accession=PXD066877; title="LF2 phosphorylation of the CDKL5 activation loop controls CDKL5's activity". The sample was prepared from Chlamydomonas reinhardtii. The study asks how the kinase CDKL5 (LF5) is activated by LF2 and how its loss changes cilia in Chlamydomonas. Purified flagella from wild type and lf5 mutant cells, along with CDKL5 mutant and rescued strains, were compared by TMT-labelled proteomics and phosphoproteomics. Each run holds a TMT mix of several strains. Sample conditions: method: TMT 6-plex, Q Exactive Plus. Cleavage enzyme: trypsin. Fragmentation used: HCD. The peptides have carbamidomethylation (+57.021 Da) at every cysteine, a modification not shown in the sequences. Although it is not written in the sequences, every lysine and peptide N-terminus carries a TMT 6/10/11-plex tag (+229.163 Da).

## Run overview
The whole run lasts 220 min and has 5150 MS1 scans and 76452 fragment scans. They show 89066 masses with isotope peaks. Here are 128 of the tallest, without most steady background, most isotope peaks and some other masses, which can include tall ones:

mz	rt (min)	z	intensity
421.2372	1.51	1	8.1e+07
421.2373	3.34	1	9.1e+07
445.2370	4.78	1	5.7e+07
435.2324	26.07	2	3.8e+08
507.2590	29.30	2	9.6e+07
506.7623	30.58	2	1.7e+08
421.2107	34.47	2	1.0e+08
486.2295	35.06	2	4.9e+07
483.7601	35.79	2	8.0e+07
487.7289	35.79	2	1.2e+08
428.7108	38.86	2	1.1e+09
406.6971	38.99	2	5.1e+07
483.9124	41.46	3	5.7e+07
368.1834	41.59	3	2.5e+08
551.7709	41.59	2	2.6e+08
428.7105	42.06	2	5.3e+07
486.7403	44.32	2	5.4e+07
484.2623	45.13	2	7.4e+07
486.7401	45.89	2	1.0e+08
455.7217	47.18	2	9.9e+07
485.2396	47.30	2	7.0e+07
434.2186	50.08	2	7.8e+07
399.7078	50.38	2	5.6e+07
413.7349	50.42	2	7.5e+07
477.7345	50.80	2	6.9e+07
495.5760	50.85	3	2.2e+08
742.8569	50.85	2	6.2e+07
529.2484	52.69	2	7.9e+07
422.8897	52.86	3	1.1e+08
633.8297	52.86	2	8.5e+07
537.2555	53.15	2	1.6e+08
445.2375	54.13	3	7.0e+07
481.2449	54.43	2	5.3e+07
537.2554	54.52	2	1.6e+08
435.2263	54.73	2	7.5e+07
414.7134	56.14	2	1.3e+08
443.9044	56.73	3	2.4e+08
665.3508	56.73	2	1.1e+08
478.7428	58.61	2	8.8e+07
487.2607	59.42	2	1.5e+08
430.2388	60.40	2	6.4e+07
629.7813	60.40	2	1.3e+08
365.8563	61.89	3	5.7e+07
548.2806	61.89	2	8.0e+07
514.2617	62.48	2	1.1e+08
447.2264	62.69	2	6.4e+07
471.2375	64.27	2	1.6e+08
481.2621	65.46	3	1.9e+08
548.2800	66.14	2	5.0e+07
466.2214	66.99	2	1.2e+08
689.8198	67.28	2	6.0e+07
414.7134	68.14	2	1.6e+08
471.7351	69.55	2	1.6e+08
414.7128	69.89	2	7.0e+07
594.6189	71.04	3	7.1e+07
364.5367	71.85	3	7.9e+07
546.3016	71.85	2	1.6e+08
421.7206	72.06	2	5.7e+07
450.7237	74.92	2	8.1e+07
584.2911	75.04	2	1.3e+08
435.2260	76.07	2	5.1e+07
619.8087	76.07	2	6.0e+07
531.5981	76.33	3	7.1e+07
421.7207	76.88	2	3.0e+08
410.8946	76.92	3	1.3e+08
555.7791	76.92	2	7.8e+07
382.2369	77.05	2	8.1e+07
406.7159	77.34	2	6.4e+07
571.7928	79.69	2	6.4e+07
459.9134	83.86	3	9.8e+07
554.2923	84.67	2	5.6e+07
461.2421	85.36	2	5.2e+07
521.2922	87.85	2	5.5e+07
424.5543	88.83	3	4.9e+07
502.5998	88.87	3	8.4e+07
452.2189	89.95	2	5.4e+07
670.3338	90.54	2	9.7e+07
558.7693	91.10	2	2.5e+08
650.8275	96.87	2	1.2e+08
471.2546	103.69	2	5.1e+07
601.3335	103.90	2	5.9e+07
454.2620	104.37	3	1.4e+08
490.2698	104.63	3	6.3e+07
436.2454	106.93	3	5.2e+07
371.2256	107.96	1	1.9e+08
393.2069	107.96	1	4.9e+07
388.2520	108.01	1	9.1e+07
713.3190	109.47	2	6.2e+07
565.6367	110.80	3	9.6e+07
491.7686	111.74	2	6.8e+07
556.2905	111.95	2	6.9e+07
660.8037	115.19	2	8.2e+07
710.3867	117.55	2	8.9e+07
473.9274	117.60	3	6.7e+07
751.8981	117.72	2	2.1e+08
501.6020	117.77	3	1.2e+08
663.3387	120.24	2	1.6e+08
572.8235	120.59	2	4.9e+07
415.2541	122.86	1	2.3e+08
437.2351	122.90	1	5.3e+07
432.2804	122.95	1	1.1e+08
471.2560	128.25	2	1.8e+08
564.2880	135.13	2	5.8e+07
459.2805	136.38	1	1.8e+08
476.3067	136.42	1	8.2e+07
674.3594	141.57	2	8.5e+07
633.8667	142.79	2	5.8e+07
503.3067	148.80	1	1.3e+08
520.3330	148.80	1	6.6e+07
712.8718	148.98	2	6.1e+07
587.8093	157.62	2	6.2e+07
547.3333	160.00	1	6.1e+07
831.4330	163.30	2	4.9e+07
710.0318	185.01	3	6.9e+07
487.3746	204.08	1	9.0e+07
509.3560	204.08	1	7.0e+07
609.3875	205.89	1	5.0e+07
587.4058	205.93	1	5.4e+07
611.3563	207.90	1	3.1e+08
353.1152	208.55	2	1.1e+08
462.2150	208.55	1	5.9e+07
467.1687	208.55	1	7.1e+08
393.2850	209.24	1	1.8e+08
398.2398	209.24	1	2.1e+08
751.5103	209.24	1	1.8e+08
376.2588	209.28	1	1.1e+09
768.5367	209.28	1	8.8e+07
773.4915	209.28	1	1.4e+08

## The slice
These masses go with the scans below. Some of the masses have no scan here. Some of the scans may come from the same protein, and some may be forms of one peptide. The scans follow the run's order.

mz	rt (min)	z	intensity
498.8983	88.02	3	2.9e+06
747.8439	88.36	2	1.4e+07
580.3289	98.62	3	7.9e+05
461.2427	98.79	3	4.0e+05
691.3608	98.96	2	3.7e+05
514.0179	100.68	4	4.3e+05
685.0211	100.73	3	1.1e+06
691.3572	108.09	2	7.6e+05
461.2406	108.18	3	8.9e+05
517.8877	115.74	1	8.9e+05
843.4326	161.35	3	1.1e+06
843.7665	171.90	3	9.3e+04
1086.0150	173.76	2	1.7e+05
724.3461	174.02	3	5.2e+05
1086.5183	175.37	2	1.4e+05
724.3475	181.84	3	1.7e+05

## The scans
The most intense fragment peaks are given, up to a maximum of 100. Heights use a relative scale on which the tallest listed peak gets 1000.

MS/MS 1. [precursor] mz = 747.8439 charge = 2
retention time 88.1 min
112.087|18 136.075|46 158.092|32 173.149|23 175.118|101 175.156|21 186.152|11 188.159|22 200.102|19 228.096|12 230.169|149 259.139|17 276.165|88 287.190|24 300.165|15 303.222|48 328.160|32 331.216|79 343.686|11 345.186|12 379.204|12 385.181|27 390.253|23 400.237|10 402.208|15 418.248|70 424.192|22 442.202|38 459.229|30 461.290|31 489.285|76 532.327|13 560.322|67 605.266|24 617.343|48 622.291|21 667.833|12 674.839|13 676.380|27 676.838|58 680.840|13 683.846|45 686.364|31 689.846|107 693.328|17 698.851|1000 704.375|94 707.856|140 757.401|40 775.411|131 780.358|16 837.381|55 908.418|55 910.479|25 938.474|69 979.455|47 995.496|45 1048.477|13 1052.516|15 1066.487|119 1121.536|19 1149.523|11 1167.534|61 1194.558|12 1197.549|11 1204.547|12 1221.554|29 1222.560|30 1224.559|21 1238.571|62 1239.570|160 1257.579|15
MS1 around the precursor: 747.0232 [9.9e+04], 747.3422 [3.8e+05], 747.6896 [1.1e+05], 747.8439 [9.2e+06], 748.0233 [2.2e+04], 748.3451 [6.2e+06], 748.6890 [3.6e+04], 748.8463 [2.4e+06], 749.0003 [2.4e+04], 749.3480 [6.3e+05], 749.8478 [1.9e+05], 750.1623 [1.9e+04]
Peptide matches:
- TSAAGSAYGGS[Phospho]TR 99%
Protein: Uncharacterized protein (CHLRE_09g389150v5, A0A2K3DDM6)
Marked peaks: 175.118 = y1 +R, 276.165 = y2 +T, 331.216 = b1 +T, 418.248 = b2 +S, 489.285 = b3 +A, 560.322 = b4 +A, 617.343 = b5 +G, 704.375 = b6 +S, 775.411 = b7 +A, 938.474 = b8 +Y, 995.496 = b9 +G, 1052.516 = b10 +G, 158.092 = y1-17, 259.139 = y2-17, 345.186 = y3-98, 402.208 = y4-98, 459.229 = y5-98, 622.291 = y6-98, 693.328 = y7-98, 780.358 = y8-98, 837.381 = y9-98, 908.418 = y10-98, 979.455 = y11-98, 1066.487 = y12-98, 400.237 = b2-18, 686.364 = b6-18, 757.401 = b7-18, 1121.536 = b11-98, 303.222 = a1, 390.253 = a2, 461.290 = a3, 532.327 = a4, 676.380 = a6, 910.479 = a8, 698.851 = precursor-98^2, 200.102 = AAG internal, 112.087 = Imm-R-17, 136.075 = Imm-Y, 230.169 = whole tag

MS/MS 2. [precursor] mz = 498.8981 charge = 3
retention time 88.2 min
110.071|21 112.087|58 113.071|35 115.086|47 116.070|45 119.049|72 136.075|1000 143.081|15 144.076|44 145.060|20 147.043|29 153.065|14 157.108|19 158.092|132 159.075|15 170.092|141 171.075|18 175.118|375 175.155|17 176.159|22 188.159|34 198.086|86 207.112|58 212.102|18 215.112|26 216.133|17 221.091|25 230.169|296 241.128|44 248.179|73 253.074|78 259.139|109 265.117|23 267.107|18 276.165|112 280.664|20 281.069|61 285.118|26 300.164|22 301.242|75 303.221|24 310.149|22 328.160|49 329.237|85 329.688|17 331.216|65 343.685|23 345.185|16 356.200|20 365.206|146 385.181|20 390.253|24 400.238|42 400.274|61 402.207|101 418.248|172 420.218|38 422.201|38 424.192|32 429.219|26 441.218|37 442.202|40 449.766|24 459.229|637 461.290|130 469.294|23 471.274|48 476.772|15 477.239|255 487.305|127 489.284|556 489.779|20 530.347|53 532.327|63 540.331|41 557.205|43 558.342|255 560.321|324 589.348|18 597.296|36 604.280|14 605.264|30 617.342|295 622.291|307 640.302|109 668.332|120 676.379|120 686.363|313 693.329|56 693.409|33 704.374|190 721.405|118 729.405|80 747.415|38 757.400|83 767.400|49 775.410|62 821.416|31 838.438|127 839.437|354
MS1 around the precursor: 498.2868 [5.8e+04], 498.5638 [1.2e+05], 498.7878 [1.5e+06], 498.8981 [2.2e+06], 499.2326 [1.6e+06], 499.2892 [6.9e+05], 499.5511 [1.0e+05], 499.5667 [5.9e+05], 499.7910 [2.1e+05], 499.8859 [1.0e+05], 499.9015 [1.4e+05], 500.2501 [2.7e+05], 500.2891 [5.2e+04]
Same neutral mass as scan 1, in a different charge state and at about the same time. The peaks in common include that scan's b2, b3, b4, b5, b6, b7, y1 and y2.
Peptide matches:
- TSAAGSAYGGS[Phospho]TR 98%
Protein: Uncharacterized protein (CHLRE_09g389150v5, A0A2K3DDM6)
Marked peaks: 175.118 = y1 +R, 276.165 = y2 +T, 557.205 = y5 +GGS[Phospho], 331.216 = b1 +T, 418.248 = b2 +S, 489.284 = b3 +A, 560.321 = b4 +A, 617.342 = b5 +G, 704.374 = b6 +S, 775.410 = b7 +A, 157.108 = y1-18, 158.092 = y1-17, 259.139 = y2-17, 345.185 = y3-98, 402.207 = y4-98, 459.229 = y5-98, 622.291 = y6-98, 693.329 = y7-98, 400.238 = b2-18, 471.274 = b3-18, 686.363 = b6-18, 757.400 = b7-18, 303.221 = a1, 390.253 = a2, 461.290 = a3, 532.327 = a4, 589.348 = a5, 676.379 = a6, 747.415 = a7, 115.086 = AA-28 internal, 143.081 = AA internal, 145.060 = GS internal, 159.075 = SA internal, 221.091 = YG internal, 112.087 = Imm-R-17, 136.075 = Imm-Y, 230.169 = whole tag
Looks chimeric with: VASAYTR/2 at m/z 498.79, with 400.274 = b2, 487.305 = b3, 558.342 = b4, 597.296 = y5, 668.332 = y6, 721.405 = b5

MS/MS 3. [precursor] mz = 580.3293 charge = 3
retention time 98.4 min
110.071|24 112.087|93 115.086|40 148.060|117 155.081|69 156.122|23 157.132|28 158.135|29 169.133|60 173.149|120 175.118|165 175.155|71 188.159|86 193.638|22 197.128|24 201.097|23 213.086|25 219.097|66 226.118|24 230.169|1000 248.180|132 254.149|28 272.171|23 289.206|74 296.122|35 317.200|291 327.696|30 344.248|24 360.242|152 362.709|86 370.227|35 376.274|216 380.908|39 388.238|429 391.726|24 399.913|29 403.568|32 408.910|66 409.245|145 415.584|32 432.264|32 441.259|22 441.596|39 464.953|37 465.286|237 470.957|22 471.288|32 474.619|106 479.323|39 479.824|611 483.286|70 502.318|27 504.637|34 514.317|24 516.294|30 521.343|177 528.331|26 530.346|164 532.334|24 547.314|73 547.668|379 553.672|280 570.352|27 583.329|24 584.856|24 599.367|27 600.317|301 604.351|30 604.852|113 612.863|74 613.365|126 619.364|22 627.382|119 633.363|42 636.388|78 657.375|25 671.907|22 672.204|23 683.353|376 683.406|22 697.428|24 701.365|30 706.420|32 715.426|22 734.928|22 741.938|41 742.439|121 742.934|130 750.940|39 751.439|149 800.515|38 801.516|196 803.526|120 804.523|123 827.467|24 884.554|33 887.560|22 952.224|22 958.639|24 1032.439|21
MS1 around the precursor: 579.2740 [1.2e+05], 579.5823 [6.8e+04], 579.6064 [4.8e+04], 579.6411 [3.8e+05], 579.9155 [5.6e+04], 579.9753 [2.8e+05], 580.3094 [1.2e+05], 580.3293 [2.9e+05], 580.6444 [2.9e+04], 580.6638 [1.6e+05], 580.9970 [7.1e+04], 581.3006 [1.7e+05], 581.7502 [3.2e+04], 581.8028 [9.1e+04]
Peptide matches:
- SAPDT[Phospho]PQKK 98%
Protein: Uncharacterized protein (CHLRE_09g389150v5, A0A2K3DDM6)
Marked peaks: 376.274 = y1 +K, 958.639 = y4 +PQK, 479.824 = y4^2, 317.200 = b1 +S, 388.238 = b2 +A, 600.317 = b4 +PD, 521.343 = y5-98^2, 627.382 = y7-98^2, 370.227 = b2-18, 683.353 = b5-98, 633.363 = b8-98^2, 289.206 = a1, 360.242 = a2, 547.668 = precursor-98^3, 230.169 = whole tag

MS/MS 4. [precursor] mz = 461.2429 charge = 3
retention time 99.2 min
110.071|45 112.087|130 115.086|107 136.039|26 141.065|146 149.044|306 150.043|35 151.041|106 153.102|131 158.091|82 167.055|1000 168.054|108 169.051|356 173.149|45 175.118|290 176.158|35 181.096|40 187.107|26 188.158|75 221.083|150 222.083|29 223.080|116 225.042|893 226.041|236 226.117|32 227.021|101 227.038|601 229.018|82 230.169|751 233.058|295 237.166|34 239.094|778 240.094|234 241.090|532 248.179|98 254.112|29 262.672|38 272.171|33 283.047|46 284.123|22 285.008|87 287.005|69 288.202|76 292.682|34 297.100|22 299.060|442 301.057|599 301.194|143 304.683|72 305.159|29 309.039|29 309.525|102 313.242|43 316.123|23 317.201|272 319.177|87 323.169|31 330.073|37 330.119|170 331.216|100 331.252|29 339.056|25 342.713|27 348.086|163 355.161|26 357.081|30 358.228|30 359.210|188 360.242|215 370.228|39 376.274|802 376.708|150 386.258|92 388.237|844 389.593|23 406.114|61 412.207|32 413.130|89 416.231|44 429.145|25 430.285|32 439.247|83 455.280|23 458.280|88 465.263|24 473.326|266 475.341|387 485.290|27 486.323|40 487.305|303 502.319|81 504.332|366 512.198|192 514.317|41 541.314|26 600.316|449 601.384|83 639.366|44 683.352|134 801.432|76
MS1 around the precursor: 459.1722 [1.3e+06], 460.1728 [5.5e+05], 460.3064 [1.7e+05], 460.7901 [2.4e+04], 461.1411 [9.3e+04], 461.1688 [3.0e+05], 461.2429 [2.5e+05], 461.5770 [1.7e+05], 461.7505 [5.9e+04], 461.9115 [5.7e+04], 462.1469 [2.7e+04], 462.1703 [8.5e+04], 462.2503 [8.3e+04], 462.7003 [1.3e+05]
Compared with scan 3, this peptide measures about 357.26 Da lighter. The peaks in common include that scan's b1, b2, b4 and y1. Shifted by that mass, divided by the ion's charge: scan 3's y4 to 601.384 (y3 here), y4^2 to 301.194 (y3^2 here).
Peptide matches:
- SAPDT[Phospho]PQK 99%
Protein: Uncharacterized protein (CHLRE_09g389150v5, A0A2K3DDM6)
Marked peaks: 376.274 = y1 +K, 504.332 = y2 +Q, 601.384 = y3 +P, 301.194 = y3^2, 317.201 = b1 +S, 388.237 = b2 +A, 485.290 = b3 +P, 600.316 = b4 +D, 486.323 = y2-18, 487.305 = y2-17, 292.682 = y3-17^2, 342.713 = y4-98^2, 370.228 = b2-18, 683.352 = b5-98, 360.242 = a2, 284.123 = APD internal, 230.169 = whole tag

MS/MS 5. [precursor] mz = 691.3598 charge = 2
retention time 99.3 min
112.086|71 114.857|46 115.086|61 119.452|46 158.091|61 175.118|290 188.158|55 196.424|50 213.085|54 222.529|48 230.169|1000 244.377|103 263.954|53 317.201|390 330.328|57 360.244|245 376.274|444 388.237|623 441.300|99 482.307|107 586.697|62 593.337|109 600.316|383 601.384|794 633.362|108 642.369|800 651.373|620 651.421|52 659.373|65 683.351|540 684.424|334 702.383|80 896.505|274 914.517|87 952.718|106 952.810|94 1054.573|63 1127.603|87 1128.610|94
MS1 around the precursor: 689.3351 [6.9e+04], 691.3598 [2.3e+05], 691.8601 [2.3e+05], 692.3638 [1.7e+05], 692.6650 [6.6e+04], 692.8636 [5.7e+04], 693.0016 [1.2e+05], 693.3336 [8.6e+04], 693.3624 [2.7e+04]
Same neutral mass as scan 4, at another charge and at about the same time. The peaks in common include scan 4's b1, b2, b4, y1 and y3.
Peptide matches:
- SAPDT[Phospho]PQK 98%
Protein: Uncharacterized protein (CHLRE_09g389150v5, A0A2K3DDM6)
Marked peaks: 376.274 = y1 +K, 601.384 = y3 +PQ, 317.201 = b1 +S, 388.237 = b2 +A, 600.316 = b4 +PD, 684.424 = y4-98, 896.505 = y6-98, 683.351 = b5-98, 360.244 = a2, 642.369 = precursor-98^2, 213.085 = PD internal, 230.169 = whole tag

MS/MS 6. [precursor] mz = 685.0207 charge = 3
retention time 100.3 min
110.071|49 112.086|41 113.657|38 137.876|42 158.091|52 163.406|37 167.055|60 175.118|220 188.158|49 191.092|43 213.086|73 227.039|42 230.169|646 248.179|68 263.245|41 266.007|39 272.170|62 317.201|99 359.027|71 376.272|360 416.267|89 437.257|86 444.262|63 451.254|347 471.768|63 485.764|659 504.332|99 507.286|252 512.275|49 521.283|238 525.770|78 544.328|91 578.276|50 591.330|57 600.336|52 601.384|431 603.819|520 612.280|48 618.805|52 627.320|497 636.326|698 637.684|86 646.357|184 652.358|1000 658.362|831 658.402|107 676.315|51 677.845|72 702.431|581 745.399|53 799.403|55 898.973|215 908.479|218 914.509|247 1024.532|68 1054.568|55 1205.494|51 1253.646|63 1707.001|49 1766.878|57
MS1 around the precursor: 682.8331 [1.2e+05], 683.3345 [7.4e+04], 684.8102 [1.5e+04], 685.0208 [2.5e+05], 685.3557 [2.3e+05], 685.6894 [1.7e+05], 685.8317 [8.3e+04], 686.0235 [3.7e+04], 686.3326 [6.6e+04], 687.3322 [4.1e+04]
Compared with scan 4, the neutral mass is about 671.33 Da heavier. Recurring here: that scan's b1, y1, y2 and y3.
Peptide matches:
- SVQSNRS[Phospho]APDTPQK 99%
Protein: Uncharacterized protein (CHLRE_09g389150v5, A0A2K3DDM6)
Marked peaks: 376.272 = y1 +K, 504.332 = y2 +Q, 601.384 = y3 +P, 702.431 = y4 +T, 914.509 = y6 +PD, 317.201 = b1 +S, 416.267 = b2 +V, 544.328 = b3 +Q, 745.399 = b5 +SN, 451.254 = b6^2 +R, 618.805 = b9^2 +S[Phospho]AP, 676.315 = b10^2 +D, 1054.568 = y8-98, 485.764 = b7-98^2, 521.283 = b8-98^2, 1253.646 = b10-98, 627.320 = b10-98^2, 677.845 = b11-98^2, 652.358 = precursor-98^3, 213.086 = PD internal, 112.086 = Imm-R-17, 230.169 = whole tag

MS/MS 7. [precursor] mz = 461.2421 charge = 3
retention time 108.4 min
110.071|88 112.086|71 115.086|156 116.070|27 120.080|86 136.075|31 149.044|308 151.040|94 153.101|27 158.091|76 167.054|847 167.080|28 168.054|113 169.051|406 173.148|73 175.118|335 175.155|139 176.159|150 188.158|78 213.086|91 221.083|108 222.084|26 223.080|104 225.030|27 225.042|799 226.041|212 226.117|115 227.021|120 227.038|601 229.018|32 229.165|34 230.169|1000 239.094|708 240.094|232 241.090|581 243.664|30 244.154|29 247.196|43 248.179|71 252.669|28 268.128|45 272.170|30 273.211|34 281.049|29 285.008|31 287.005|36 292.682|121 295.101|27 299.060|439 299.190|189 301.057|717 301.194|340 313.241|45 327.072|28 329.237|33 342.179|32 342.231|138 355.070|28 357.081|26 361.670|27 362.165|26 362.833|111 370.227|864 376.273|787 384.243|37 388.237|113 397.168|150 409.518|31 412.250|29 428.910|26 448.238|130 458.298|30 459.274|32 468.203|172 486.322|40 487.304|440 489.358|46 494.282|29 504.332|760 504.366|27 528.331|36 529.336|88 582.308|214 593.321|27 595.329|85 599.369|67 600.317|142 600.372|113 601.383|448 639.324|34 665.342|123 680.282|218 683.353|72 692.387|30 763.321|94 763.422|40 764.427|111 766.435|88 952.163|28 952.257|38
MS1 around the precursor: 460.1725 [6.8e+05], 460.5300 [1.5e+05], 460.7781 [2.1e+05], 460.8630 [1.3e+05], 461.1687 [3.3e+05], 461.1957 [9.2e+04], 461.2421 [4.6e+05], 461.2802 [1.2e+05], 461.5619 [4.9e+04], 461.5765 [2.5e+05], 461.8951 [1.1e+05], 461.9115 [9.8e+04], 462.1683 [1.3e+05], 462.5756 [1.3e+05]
Same precursor as scan 4, but 9 min later. A modification may sit on another residue here, which would move the fragments between the two sites. Recurring here: that scan's y1, y2, y3 and y3^2.
Peptide matches:
- S[Phospho]APDTPQK 99%
Protein: Uncharacterized protein (CHLRE_09g389150v5, A0A2K3DDM6)
Marked peaks: 376.273 = y1 +K, 504.332 = y2 +Q, 252.669 = y2^2, 601.383 = y3 +P, 301.194 = y3^2, 397.168 = b1 +S[Phospho], 468.203 = b2 +A, 680.282 = b4 +PD, 486.322 = y2-18, 487.304 = y2-17, 244.154 = y2-17^2, 292.682 = y3-17^2, 370.227 = b2-98, 582.308 = b4-98, 683.353 = b5-98, 763.321 = b5-18, 230.169 = whole tag

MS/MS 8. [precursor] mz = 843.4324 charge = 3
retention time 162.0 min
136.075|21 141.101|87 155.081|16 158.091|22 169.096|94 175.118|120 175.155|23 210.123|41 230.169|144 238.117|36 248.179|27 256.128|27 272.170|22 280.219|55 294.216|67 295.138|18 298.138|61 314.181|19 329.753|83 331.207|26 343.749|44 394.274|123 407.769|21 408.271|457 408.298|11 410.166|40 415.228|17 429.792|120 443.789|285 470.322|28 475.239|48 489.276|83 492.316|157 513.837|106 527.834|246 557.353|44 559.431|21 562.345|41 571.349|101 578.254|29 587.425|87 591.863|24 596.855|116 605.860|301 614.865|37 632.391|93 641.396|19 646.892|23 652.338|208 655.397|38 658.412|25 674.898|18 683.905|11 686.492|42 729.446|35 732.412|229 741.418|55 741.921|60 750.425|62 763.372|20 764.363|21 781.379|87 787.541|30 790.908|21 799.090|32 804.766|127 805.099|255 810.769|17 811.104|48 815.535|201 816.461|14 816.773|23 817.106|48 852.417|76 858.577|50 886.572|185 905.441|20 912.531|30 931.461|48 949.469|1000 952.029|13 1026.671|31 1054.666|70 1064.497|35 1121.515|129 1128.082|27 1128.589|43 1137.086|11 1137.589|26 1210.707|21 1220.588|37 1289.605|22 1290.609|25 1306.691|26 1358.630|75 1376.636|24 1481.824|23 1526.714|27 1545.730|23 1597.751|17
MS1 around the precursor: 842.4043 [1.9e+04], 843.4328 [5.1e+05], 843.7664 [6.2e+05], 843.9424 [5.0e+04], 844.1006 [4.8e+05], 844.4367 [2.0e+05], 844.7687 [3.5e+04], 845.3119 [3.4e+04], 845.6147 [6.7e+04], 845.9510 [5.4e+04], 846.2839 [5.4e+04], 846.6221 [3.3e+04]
Peptide matches:
- KVEAPASS[Phospho]VGDPAEYGTGVR 70%
- KVEAPAS[Phospho]SVGDPAEYGTGVR 25%
The fragments leave the site open.
Protein: Uncharacterized protein (CHLRE_09g389150v5, A0A2K3DDM6)
Marked peaks, assuming the first: 175.118 = y1 +R, 331.207 = y3 +GV, 489.276 = y5 +GT, 652.338 = y6 +Y, 781.379 = y7 +E, 852.417 = y8 +A, 949.469 = y9 +P, 475.239 = y9^2, 1064.497 = y10 +D, 1121.515 = y11 +G, 1220.588 = y12 +V, 587.425 = b1 +K, 294.216 = b1^2, 686.492 = b2 +V, 343.749 = b2^2, 815.535 = b3 +E, 408.271 = b3^2, 886.572 = b4 +A, 443.789 = b4^2, 492.316 = b5^2 +P, 1054.666 = b6 +A, 527.834 = b6^2, 571.349 = b7^2 +S, 158.091 = y1-17, 314.181 = y3-17, 415.228 = y4-17, 763.372 = y7-18, 931.461 = y9-18, 1289.605 = y13-98, 1376.636 = y14-98, 562.345 = b7-18^2, 1210.707 = b8-98, 605.860 = b8-98^2, 655.397 = b9-98^2, 683.905 = b10-98^2, 1481.824 = b11-98, 741.418 = b11-98^2, 1128.589 = b19-98^2, 559.431 = a1, 787.541 = a3, 858.577 = a4, 1026.671 = a6, 810.769 = precursor-98^3, 141.101 = AP-28 internal, 169.096 = AP internal, 238.117 = PAS-18 internal, 256.128 = PAS internal, 298.138 = EAP internal, 136.075 = Imm-Y, 230.169 = whole tag, 741.921 = b11-98^2 13C, 1290.609 = y13-98 13C

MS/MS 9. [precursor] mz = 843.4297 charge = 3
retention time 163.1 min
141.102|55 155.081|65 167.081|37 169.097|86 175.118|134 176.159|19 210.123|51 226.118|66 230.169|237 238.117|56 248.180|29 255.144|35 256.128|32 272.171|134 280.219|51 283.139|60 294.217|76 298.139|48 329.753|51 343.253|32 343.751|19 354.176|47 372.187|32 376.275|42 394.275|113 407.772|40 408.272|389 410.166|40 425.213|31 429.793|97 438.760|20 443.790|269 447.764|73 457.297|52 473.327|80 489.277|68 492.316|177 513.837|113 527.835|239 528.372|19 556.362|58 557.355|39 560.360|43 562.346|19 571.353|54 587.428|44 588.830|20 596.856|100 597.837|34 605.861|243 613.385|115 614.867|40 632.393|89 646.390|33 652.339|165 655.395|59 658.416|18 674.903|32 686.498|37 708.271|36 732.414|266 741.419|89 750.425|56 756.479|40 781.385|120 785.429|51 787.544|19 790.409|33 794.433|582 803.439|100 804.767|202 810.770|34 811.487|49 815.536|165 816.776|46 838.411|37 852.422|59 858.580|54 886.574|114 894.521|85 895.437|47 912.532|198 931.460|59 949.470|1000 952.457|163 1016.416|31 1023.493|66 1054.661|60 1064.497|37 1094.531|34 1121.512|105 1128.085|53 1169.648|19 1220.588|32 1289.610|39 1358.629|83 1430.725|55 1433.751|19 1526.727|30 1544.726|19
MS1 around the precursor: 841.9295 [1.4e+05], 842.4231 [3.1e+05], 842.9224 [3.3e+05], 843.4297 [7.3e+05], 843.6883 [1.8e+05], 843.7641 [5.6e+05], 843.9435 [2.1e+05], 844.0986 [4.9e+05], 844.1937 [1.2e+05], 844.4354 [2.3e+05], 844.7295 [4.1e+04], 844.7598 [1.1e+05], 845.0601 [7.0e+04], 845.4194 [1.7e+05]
Peptide matches:
- KVEAPASS[Phospho]VGDPAEYGTGVR 75%
- KVEAPAS[Phospho]SVGDPAEYGTGVR 20%
The fragments leave the site open.
Protein: Uncharacterized protein (CHLRE_09g389150v5, A0A2K3DDM6)
Marked peaks, assuming the first: 175.118 = y1 +R, 489.277 = y5, 652.339 = y6 +Y, 781.385 = y7 +E, 852.422 = y8 +A, 949.470 = y9 +P, 1064.497 = y10 +D, 1121.512 = y11 +G, 1220.588 = y12 +V, 587.428 = b1 +K, 294.217 = b1^2, 686.498 = b2 +V, 343.751 = b2^2, 815.536 = b3 +E, 408.272 = b3^2, 886.574 = b4 +A, 443.790 = b4^2, 492.316 = b5^2 +P, 1054.661 = b6 +A, 527.835 = b6^2, 571.353 = b7^2 +S, 790.409 = b11^2, 931.460 = y9-18, 1289.610 = y13-98, 1544.726 = y16-98, 562.346 = b7-18^2, 605.861 = b8-98^2, 655.395 = b9-98^2, 741.419 = b11-98^2, 787.544 = a3, 858.580 = a4, 810.770 = precursor-98^3, 141.102 = AP-28 internal, 169.097 = AP internal, 238.117 = PAS-18 internal, 256.128 = PAS internal, 298.139 = EAP internal, 230.169 = whole tag

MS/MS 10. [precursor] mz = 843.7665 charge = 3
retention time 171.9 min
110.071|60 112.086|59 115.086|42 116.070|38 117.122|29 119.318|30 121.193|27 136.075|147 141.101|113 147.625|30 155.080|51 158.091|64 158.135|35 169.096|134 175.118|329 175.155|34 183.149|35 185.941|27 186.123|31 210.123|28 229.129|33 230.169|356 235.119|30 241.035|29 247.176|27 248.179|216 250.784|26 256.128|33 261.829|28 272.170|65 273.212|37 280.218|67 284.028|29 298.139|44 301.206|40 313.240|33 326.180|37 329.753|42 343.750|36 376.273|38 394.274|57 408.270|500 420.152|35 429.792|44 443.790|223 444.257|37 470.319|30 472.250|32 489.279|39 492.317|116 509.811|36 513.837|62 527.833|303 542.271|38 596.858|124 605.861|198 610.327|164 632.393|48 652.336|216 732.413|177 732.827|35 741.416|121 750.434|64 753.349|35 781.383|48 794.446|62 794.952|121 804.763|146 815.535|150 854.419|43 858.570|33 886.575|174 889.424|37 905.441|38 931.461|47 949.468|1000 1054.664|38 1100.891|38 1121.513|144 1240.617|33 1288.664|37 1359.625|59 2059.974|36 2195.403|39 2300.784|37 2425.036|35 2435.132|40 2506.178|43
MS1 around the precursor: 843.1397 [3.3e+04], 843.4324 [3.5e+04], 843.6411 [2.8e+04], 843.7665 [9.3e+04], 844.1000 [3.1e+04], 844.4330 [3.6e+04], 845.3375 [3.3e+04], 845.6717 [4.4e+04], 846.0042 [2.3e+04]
Peptide matches:
- KVEAPASS[Phospho]VGDPAEYGTGVR via the M+1 peak 60%
- KVEAPAS[Phospho]SVGDPAEYGTGVR via the M+1 peak 40%
The fragments leave the site open.
Protein: Uncharacterized protein (CHLRE_09g389150v5, A0A2K3DDM6)
Marked peaks, assuming the first: 175.118 = y1 +R, 489.279 = y5, 652.336 = y6 +Y, 781.383 = y7 +E, 949.468 = y9 +PA, 1121.513 = y11 +GD, 343.750 = b2^2 +KV, 815.535 = b3 +E, 408.270 = b3^2, 886.575 = b4 +A, 443.790 = b4^2, 492.317 = b5^2 +P, 1054.664 = b6 +A, 527.833 = b6^2, 158.091 = y1-17, 472.250 = y5-17, 931.461 = y9-18, 605.861 = b8-98^2, 741.416 = b11-98^2, 141.101 = AP-28 internal, 169.096 = AP internal, 256.128 = PAS internal, 298.139 = EAP internal, 112.086 = Imm-R-17, 136.075 = Imm-Y, 230.169 = whole tag

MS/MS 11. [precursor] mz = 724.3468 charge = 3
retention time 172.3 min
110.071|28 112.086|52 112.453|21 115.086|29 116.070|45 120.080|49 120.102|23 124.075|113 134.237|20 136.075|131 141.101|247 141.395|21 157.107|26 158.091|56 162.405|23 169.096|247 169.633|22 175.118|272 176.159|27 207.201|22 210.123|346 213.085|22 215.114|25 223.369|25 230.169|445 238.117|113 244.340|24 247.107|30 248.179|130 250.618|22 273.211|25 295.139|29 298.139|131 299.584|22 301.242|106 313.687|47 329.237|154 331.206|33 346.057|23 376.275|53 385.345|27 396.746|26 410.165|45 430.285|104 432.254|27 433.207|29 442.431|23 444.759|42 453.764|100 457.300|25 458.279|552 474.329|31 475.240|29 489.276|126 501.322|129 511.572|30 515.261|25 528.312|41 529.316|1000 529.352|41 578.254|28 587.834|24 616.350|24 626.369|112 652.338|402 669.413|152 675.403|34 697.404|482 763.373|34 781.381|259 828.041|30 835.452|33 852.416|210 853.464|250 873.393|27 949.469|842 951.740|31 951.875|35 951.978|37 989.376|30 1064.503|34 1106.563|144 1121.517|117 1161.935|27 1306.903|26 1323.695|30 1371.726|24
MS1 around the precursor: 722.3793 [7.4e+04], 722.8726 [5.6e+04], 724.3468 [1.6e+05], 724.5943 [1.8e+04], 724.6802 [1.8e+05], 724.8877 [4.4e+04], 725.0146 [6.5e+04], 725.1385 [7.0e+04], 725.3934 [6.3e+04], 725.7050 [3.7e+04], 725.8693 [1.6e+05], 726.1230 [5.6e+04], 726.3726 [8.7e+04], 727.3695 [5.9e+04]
Peptide matches:
- VEAPASS[Phospho]VGDPAEYGTGVR 75%
- VEAPAS[Phospho]SVGDPAEYGTGVR 20%
The fragments leave the site open.
Protein: Uncharacterized protein (CHLRE_09g389150v5, A0A2K3DDM6)
Marked peaks, assuming the first: 175.118 = y1 +R, 331.206 = y3 +GV, 432.254 = y4 +T, 489.276 = y5 +G, 652.338 = y6 +Y, 781.381 = y7 +E, 852.416 = y8 +A, 949.469 = y9 +P, 475.240 = y9^2, 1064.503 = y10 +D, 1121.517 = y11 +G, 329.237 = b1 +V, 458.279 = b2 +E, 529.316 = b3 +A, 626.369 = b4 +P, 697.404 = b5 +A, 157.107 = y1-18, 158.091 = y1-17, 763.373 = y7-18, 853.464 = b7-98, 301.242 = a1, 430.285 = a2, 501.322 = a3, 669.413 = a5, 141.101 = AP-28 internal, 169.096 = AP internal, 213.085 = DP internal, 298.139 = EAP internal, 112.086 = Imm-R-17, 136.075 = Imm-Y, 230.169 = whole tag

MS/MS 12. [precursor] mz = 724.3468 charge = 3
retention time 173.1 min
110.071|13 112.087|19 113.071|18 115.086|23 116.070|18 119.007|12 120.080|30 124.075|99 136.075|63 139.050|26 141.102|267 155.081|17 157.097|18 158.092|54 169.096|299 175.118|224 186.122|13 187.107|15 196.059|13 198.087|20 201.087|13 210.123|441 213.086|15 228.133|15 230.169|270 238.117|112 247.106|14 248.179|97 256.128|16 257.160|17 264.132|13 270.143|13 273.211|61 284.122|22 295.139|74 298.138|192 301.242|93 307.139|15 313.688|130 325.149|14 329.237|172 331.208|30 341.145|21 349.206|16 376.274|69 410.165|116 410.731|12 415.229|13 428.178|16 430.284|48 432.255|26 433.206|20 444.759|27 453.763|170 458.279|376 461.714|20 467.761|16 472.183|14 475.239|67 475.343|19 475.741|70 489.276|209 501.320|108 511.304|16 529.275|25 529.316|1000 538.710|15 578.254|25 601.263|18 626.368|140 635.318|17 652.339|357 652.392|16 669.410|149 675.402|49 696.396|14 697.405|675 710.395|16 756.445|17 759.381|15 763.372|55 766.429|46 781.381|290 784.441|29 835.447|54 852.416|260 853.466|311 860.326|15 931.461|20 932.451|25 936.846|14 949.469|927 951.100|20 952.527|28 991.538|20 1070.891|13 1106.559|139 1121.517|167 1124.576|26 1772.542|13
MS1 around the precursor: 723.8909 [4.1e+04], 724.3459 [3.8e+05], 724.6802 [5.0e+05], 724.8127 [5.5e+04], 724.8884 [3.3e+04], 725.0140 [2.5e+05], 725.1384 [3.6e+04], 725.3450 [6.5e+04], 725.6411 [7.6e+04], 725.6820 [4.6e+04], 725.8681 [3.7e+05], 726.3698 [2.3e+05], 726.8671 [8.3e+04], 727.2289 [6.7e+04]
Peptide matches:
- VEAPASS[Phospho]VGDPAEYGTGVR 95%
Protein: Uncharacterized protein (CHLRE_09g389150v5, A0A2K3DDM6)
Marked peaks: 175.118 = y1 +R, 331.208 = y3 +GV, 432.255 = y4 +T, 489.276 = y5 +G, 652.339 = y6 +Y, 781.381 = y7 +E, 852.416 = y8 +A, 949.469 = y9 +P, 475.239 = y9^2, 1121.517 = y11 +GD, 329.237 = b1 +V, 458.279 = b2 +E, 529.316 = b3 +A, 626.368 = b4 +P, 697.405 = b5 +A, 784.441 = b6 +S, 158.092 = y1-17, 257.160 = y2-17, 415.229 = y4-17, 635.318 = y6-17, 763.372 = y7-18, 931.461 = y9-18, 932.451 = y9-17, 511.304 = b3-18, 766.429 = b6-18, 853.466 = b7-98, 952.527 = b8-98, 1124.576 = b10-98, 301.242 = a1, 430.284 = a2, 501.320 = a3, 669.410 = a5, 756.445 = a6, 141.102 = AP-28 internal, 157.097 = VG internal, 169.096 = AP internal, 201.087 = EA internal, 213.086 = DP internal, 238.117 = PAS-18 internal, 256.128 = PAS internal, 284.122 = DPA internal, 298.138 = EAP internal, 341.145 = GDPA internal, 112.087 = Imm-R-17, 136.075 = Imm-Y, 230.169 = whole tag, 475.741 = y9^2 13C

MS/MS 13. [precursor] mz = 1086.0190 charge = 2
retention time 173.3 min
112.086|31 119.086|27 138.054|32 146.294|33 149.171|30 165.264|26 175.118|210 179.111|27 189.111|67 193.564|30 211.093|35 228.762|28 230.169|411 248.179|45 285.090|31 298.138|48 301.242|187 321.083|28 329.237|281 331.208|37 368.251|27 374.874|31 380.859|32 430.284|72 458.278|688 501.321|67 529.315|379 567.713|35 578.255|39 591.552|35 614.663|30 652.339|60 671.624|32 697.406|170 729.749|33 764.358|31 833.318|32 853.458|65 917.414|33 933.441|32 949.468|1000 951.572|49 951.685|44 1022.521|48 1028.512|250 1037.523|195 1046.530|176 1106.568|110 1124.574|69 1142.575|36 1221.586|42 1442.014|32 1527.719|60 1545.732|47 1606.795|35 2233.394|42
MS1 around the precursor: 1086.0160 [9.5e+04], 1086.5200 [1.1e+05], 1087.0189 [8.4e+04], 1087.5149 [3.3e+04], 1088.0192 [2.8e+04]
The same neutral mass as scan 12, in a different charge state and at about the same time. The peaks in common include that scan's b1, b2, b3, b5, y1, y3, y6 and y9.
Peptide matches:
- VEAPASS[Phospho]VGDPAEYGTGVR 60%
- VEAPAS[Phospho]SVGDPAEYGTGVR 40%
The fragments leave the site open.
Protein: Uncharacterized protein (CHLRE_09g389150v5, A0A2K3DDM6)
Marked peaks, assuming the first: 175.118 = y1 +R, 331.208 = y3 +GV, 652.339 = y6 +YGT, 949.468 = y9 +PAE, 329.237 = b1 +V, 458.278 = b2 +E, 529.315 = b3 +A, 697.406 = b5 +PA, 764.358 = y7-17, 853.458 = b7-98, 1124.574 = b10-98, 301.242 = a1, 430.284 = a2, 501.321 = a3, 298.138 = EAP internal, 112.086 = Imm-R-17, 230.169 = whole tag

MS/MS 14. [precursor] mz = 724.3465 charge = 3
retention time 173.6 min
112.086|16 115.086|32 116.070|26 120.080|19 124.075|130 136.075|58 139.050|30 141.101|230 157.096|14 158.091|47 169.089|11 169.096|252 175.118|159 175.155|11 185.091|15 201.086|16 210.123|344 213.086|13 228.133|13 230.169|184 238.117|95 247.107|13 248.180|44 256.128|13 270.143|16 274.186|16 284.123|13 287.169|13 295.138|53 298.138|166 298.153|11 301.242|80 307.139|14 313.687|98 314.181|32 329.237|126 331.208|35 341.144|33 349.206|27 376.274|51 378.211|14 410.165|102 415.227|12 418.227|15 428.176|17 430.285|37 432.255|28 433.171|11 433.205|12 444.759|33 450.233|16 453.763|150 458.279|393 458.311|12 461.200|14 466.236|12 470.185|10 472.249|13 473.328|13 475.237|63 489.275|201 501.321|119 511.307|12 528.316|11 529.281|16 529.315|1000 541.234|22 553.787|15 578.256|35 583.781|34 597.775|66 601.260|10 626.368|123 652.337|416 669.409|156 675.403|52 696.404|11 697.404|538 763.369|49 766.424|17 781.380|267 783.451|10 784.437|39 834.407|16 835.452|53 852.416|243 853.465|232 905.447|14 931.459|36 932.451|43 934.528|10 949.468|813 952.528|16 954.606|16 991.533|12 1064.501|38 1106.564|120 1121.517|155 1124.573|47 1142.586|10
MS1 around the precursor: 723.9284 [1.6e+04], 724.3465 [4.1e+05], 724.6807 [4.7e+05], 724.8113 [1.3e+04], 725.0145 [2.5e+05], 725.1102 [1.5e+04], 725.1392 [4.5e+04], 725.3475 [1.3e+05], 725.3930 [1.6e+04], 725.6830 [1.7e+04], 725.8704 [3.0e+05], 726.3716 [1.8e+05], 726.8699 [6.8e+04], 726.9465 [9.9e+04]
The same precursor as scan 12. The peaks in common include that scan's y4, y5, y6, y7, y8, y9, y9^2 and y11.
Peptide matches:
- VEAPASS[Phospho]VGDPAEYGTGVR 98%
Protein: Uncharacterized protein (CHLRE_09g389150v5, A0A2K3DDM6)
Marked peaks: 175.118 = y1 +R, 274.186 = y2 +V, 331.208 = y3 +G, 432.255 = y4 +T, 489.275 = y5 +G, 652.337 = y6 +Y, 781.380 = y7 +E, 852.416 = y8 +A, 949.468 = y9 +P, 475.237 = y9^2, 1064.501 = y10 +D, 1121.517 = y11 +G, 329.237 = b1 +V, 458.279 = b2 +E, 529.315 = b3 +A, 626.368 = b4 +P, 697.404 = b5 +A, 784.437 = b6 +S, 158.091 = y1-17, 314.181 = y3-17, 415.227 = y4-17, 472.249 = y5-17, 763.369 = y7-18, 834.407 = y8-18, 931.459 = y9-18, 932.451 = y9-17, 466.236 = y9-18^2, 511.307 = b3-18, 766.424 = b6-18, 853.465 = b7-98, 952.528 = b8-98, 1124.573 = b10-98, 301.242 = a1, 430.285 = a2, 501.321 = a3, 669.409 = a5, 141.101 = AP-28 internal, 157.096 = VG internal, 169.096 = AP internal, 185.091 = DP-28 internal, 201.086 = EA internal, 213.086 = DP internal, 238.117 = PAS-18 internal, 256.128 = PAS internal, 284.123 = DPA internal, 298.138 = EAP internal, 341.144 = GDPA internal, 461.200 = PAEY internal, 112.086 = Imm-R-17, 136.075 = Imm-Y, 230.169 = whole tag

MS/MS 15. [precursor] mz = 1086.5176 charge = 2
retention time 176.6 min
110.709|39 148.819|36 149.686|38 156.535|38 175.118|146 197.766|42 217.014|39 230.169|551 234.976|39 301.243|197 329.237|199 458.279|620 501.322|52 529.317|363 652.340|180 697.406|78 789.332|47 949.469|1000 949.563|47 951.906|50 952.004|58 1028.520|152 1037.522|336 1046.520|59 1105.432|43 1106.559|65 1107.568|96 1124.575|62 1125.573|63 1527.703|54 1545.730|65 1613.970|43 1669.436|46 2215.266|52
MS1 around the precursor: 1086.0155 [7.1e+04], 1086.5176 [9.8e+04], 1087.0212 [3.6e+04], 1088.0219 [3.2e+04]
Peptide matches:
- VEAPAS[Phospho]SVGDPAEYGTGVR via the M+1 peak 45%
- VEAPASS[Phospho]VGDPAEYGTGVR via the M+1 peak 40%
The fragments leave the site open.
Protein: Uncharacterized protein (CHLRE_09g389150v5, A0A2K3DDM6)
Marked peaks, assuming the first: 175.118 = y1 +R, 652.340 = y6, 949.469 = y9 +PAE, 329.237 = b1 +V, 458.279 = b2 +E, 529.317 = b3 +A, 697.406 = b5 +PA, 1124.575 = b10-98, 301.243 = a1, 501.322 = a3, 230.169 = whole tag, 1125.573 = b10-98 13C

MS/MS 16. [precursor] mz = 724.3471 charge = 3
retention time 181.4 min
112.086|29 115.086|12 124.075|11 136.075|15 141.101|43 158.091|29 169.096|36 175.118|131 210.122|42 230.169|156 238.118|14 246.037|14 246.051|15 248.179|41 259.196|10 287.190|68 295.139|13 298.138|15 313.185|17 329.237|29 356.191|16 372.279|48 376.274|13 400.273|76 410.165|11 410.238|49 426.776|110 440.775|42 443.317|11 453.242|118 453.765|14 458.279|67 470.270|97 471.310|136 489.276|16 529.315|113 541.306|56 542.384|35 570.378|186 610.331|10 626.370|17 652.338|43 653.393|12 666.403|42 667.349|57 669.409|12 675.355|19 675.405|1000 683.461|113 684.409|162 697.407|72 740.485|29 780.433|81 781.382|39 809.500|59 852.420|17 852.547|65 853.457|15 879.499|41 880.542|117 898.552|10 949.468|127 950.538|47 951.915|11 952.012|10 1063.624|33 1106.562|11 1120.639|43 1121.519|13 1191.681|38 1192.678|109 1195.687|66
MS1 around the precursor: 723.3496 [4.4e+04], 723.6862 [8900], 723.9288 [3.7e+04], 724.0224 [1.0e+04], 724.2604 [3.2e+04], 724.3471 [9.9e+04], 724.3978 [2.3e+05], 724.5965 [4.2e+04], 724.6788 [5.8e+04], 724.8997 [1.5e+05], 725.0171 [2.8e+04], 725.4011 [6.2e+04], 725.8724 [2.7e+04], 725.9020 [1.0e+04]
Peptide matches:
- VEAPASS[Phospho]VGDPAEYGTGVR 50%
- VEAPAS[Phospho]SVGDPAEYGTGVR 50%
The fragments leave the site open.
Protein: Uncharacterized protein (CHLRE_09g389150v5, A0A2K3DDM6)
Marked peaks, assuming the first: 175.118 = y1 +R, 489.276 = y5, 652.338 = y6 +Y, 781.382 = y7 +E, 852.420 = y8 +A, 949.468 = y9 +P, 1121.519 = y11 +GD, 329.237 = b1 +V, 458.279 = b2 +E, 529.315 = b3 +A, 626.370 = b4 +P, 697.407 = b5 +A, 158.091 = y1-17, 853.457 = b7-98, 669.409 = a5, 112.086 = Imm-R-17, 136.075 = Imm-Y, 230.169 = whole tag

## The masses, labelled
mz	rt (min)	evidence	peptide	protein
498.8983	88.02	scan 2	TSAAGSAYGGS[Phospho]TR	Uncharacterized protein (A0A2K3DDM6)
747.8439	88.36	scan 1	TSAAGSAYGGS[Phospho]TR	Uncharacterized protein (A0A2K3DDM6)
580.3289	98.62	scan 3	SAPDT[Phospho]PQKK	Uncharacterized protein (A0A2K3DDM6)
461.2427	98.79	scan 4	SAPDT[Phospho]PQK	Uncharacterized protein (A0A2K3DDM6)
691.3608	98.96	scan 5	SAPDT[Phospho]PQK	Uncharacterized protein (A0A2K3DDM6)
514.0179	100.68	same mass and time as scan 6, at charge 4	SVQSNRS[Phospho]APDTPQK	Uncharacterized protein (A0A2K3DDM6)
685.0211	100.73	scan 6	SVQSNRS[Phospho]APDTPQK	Uncharacterized protein (A0A2K3DDM6)
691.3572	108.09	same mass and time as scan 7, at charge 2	S[Phospho]APDTPQK	Uncharacterized protein (A0A2K3DDM6)
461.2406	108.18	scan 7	S[Phospho]APDTPQK	Uncharacterized protein (A0A2K3DDM6)
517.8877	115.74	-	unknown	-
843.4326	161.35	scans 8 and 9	KVEAPASS[Phospho]VGDPAEYGTGVR (site uncertain)	Uncharacterized protein (A0A2K3DDM6)
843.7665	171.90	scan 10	KVEAPASS[Phospho]VGDPAEYGTGVR via the M+1 peak (site uncertain)	Uncharacterized protein (A0A2K3DDM6)
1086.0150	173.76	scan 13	VEAPASS[Phospho]VGDPAEYGTGVR (site uncertain)	Uncharacterized protein (A0A2K3DDM6)
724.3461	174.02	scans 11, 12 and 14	VEAPASS[Phospho]VGDPAEYGTGVR	Uncharacterized protein (A0A2K3DDM6)
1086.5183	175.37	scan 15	VEAPAS[Phospho]SVGDPAEYGTGVR via the M+1 peak (site uncertain)	Uncharacterized protein (A0A2K3DDM6)
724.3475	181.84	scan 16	VEAPASS[Phospho]VGDPAEYGTGVR (site uncertain)	Uncharacterized protein (A0A2K3DDM6)

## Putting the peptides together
- Scans 1, 2, 3, 4, 5, 6, 7, 8, 9, 10, 11, 12, 13, 14, 15 and 16: 6 peptides of Uncharacterized protein (CHLRE_09g389150v5, A0A2K3DDM6). These scans cover residues 651-697 of its 1287 residues.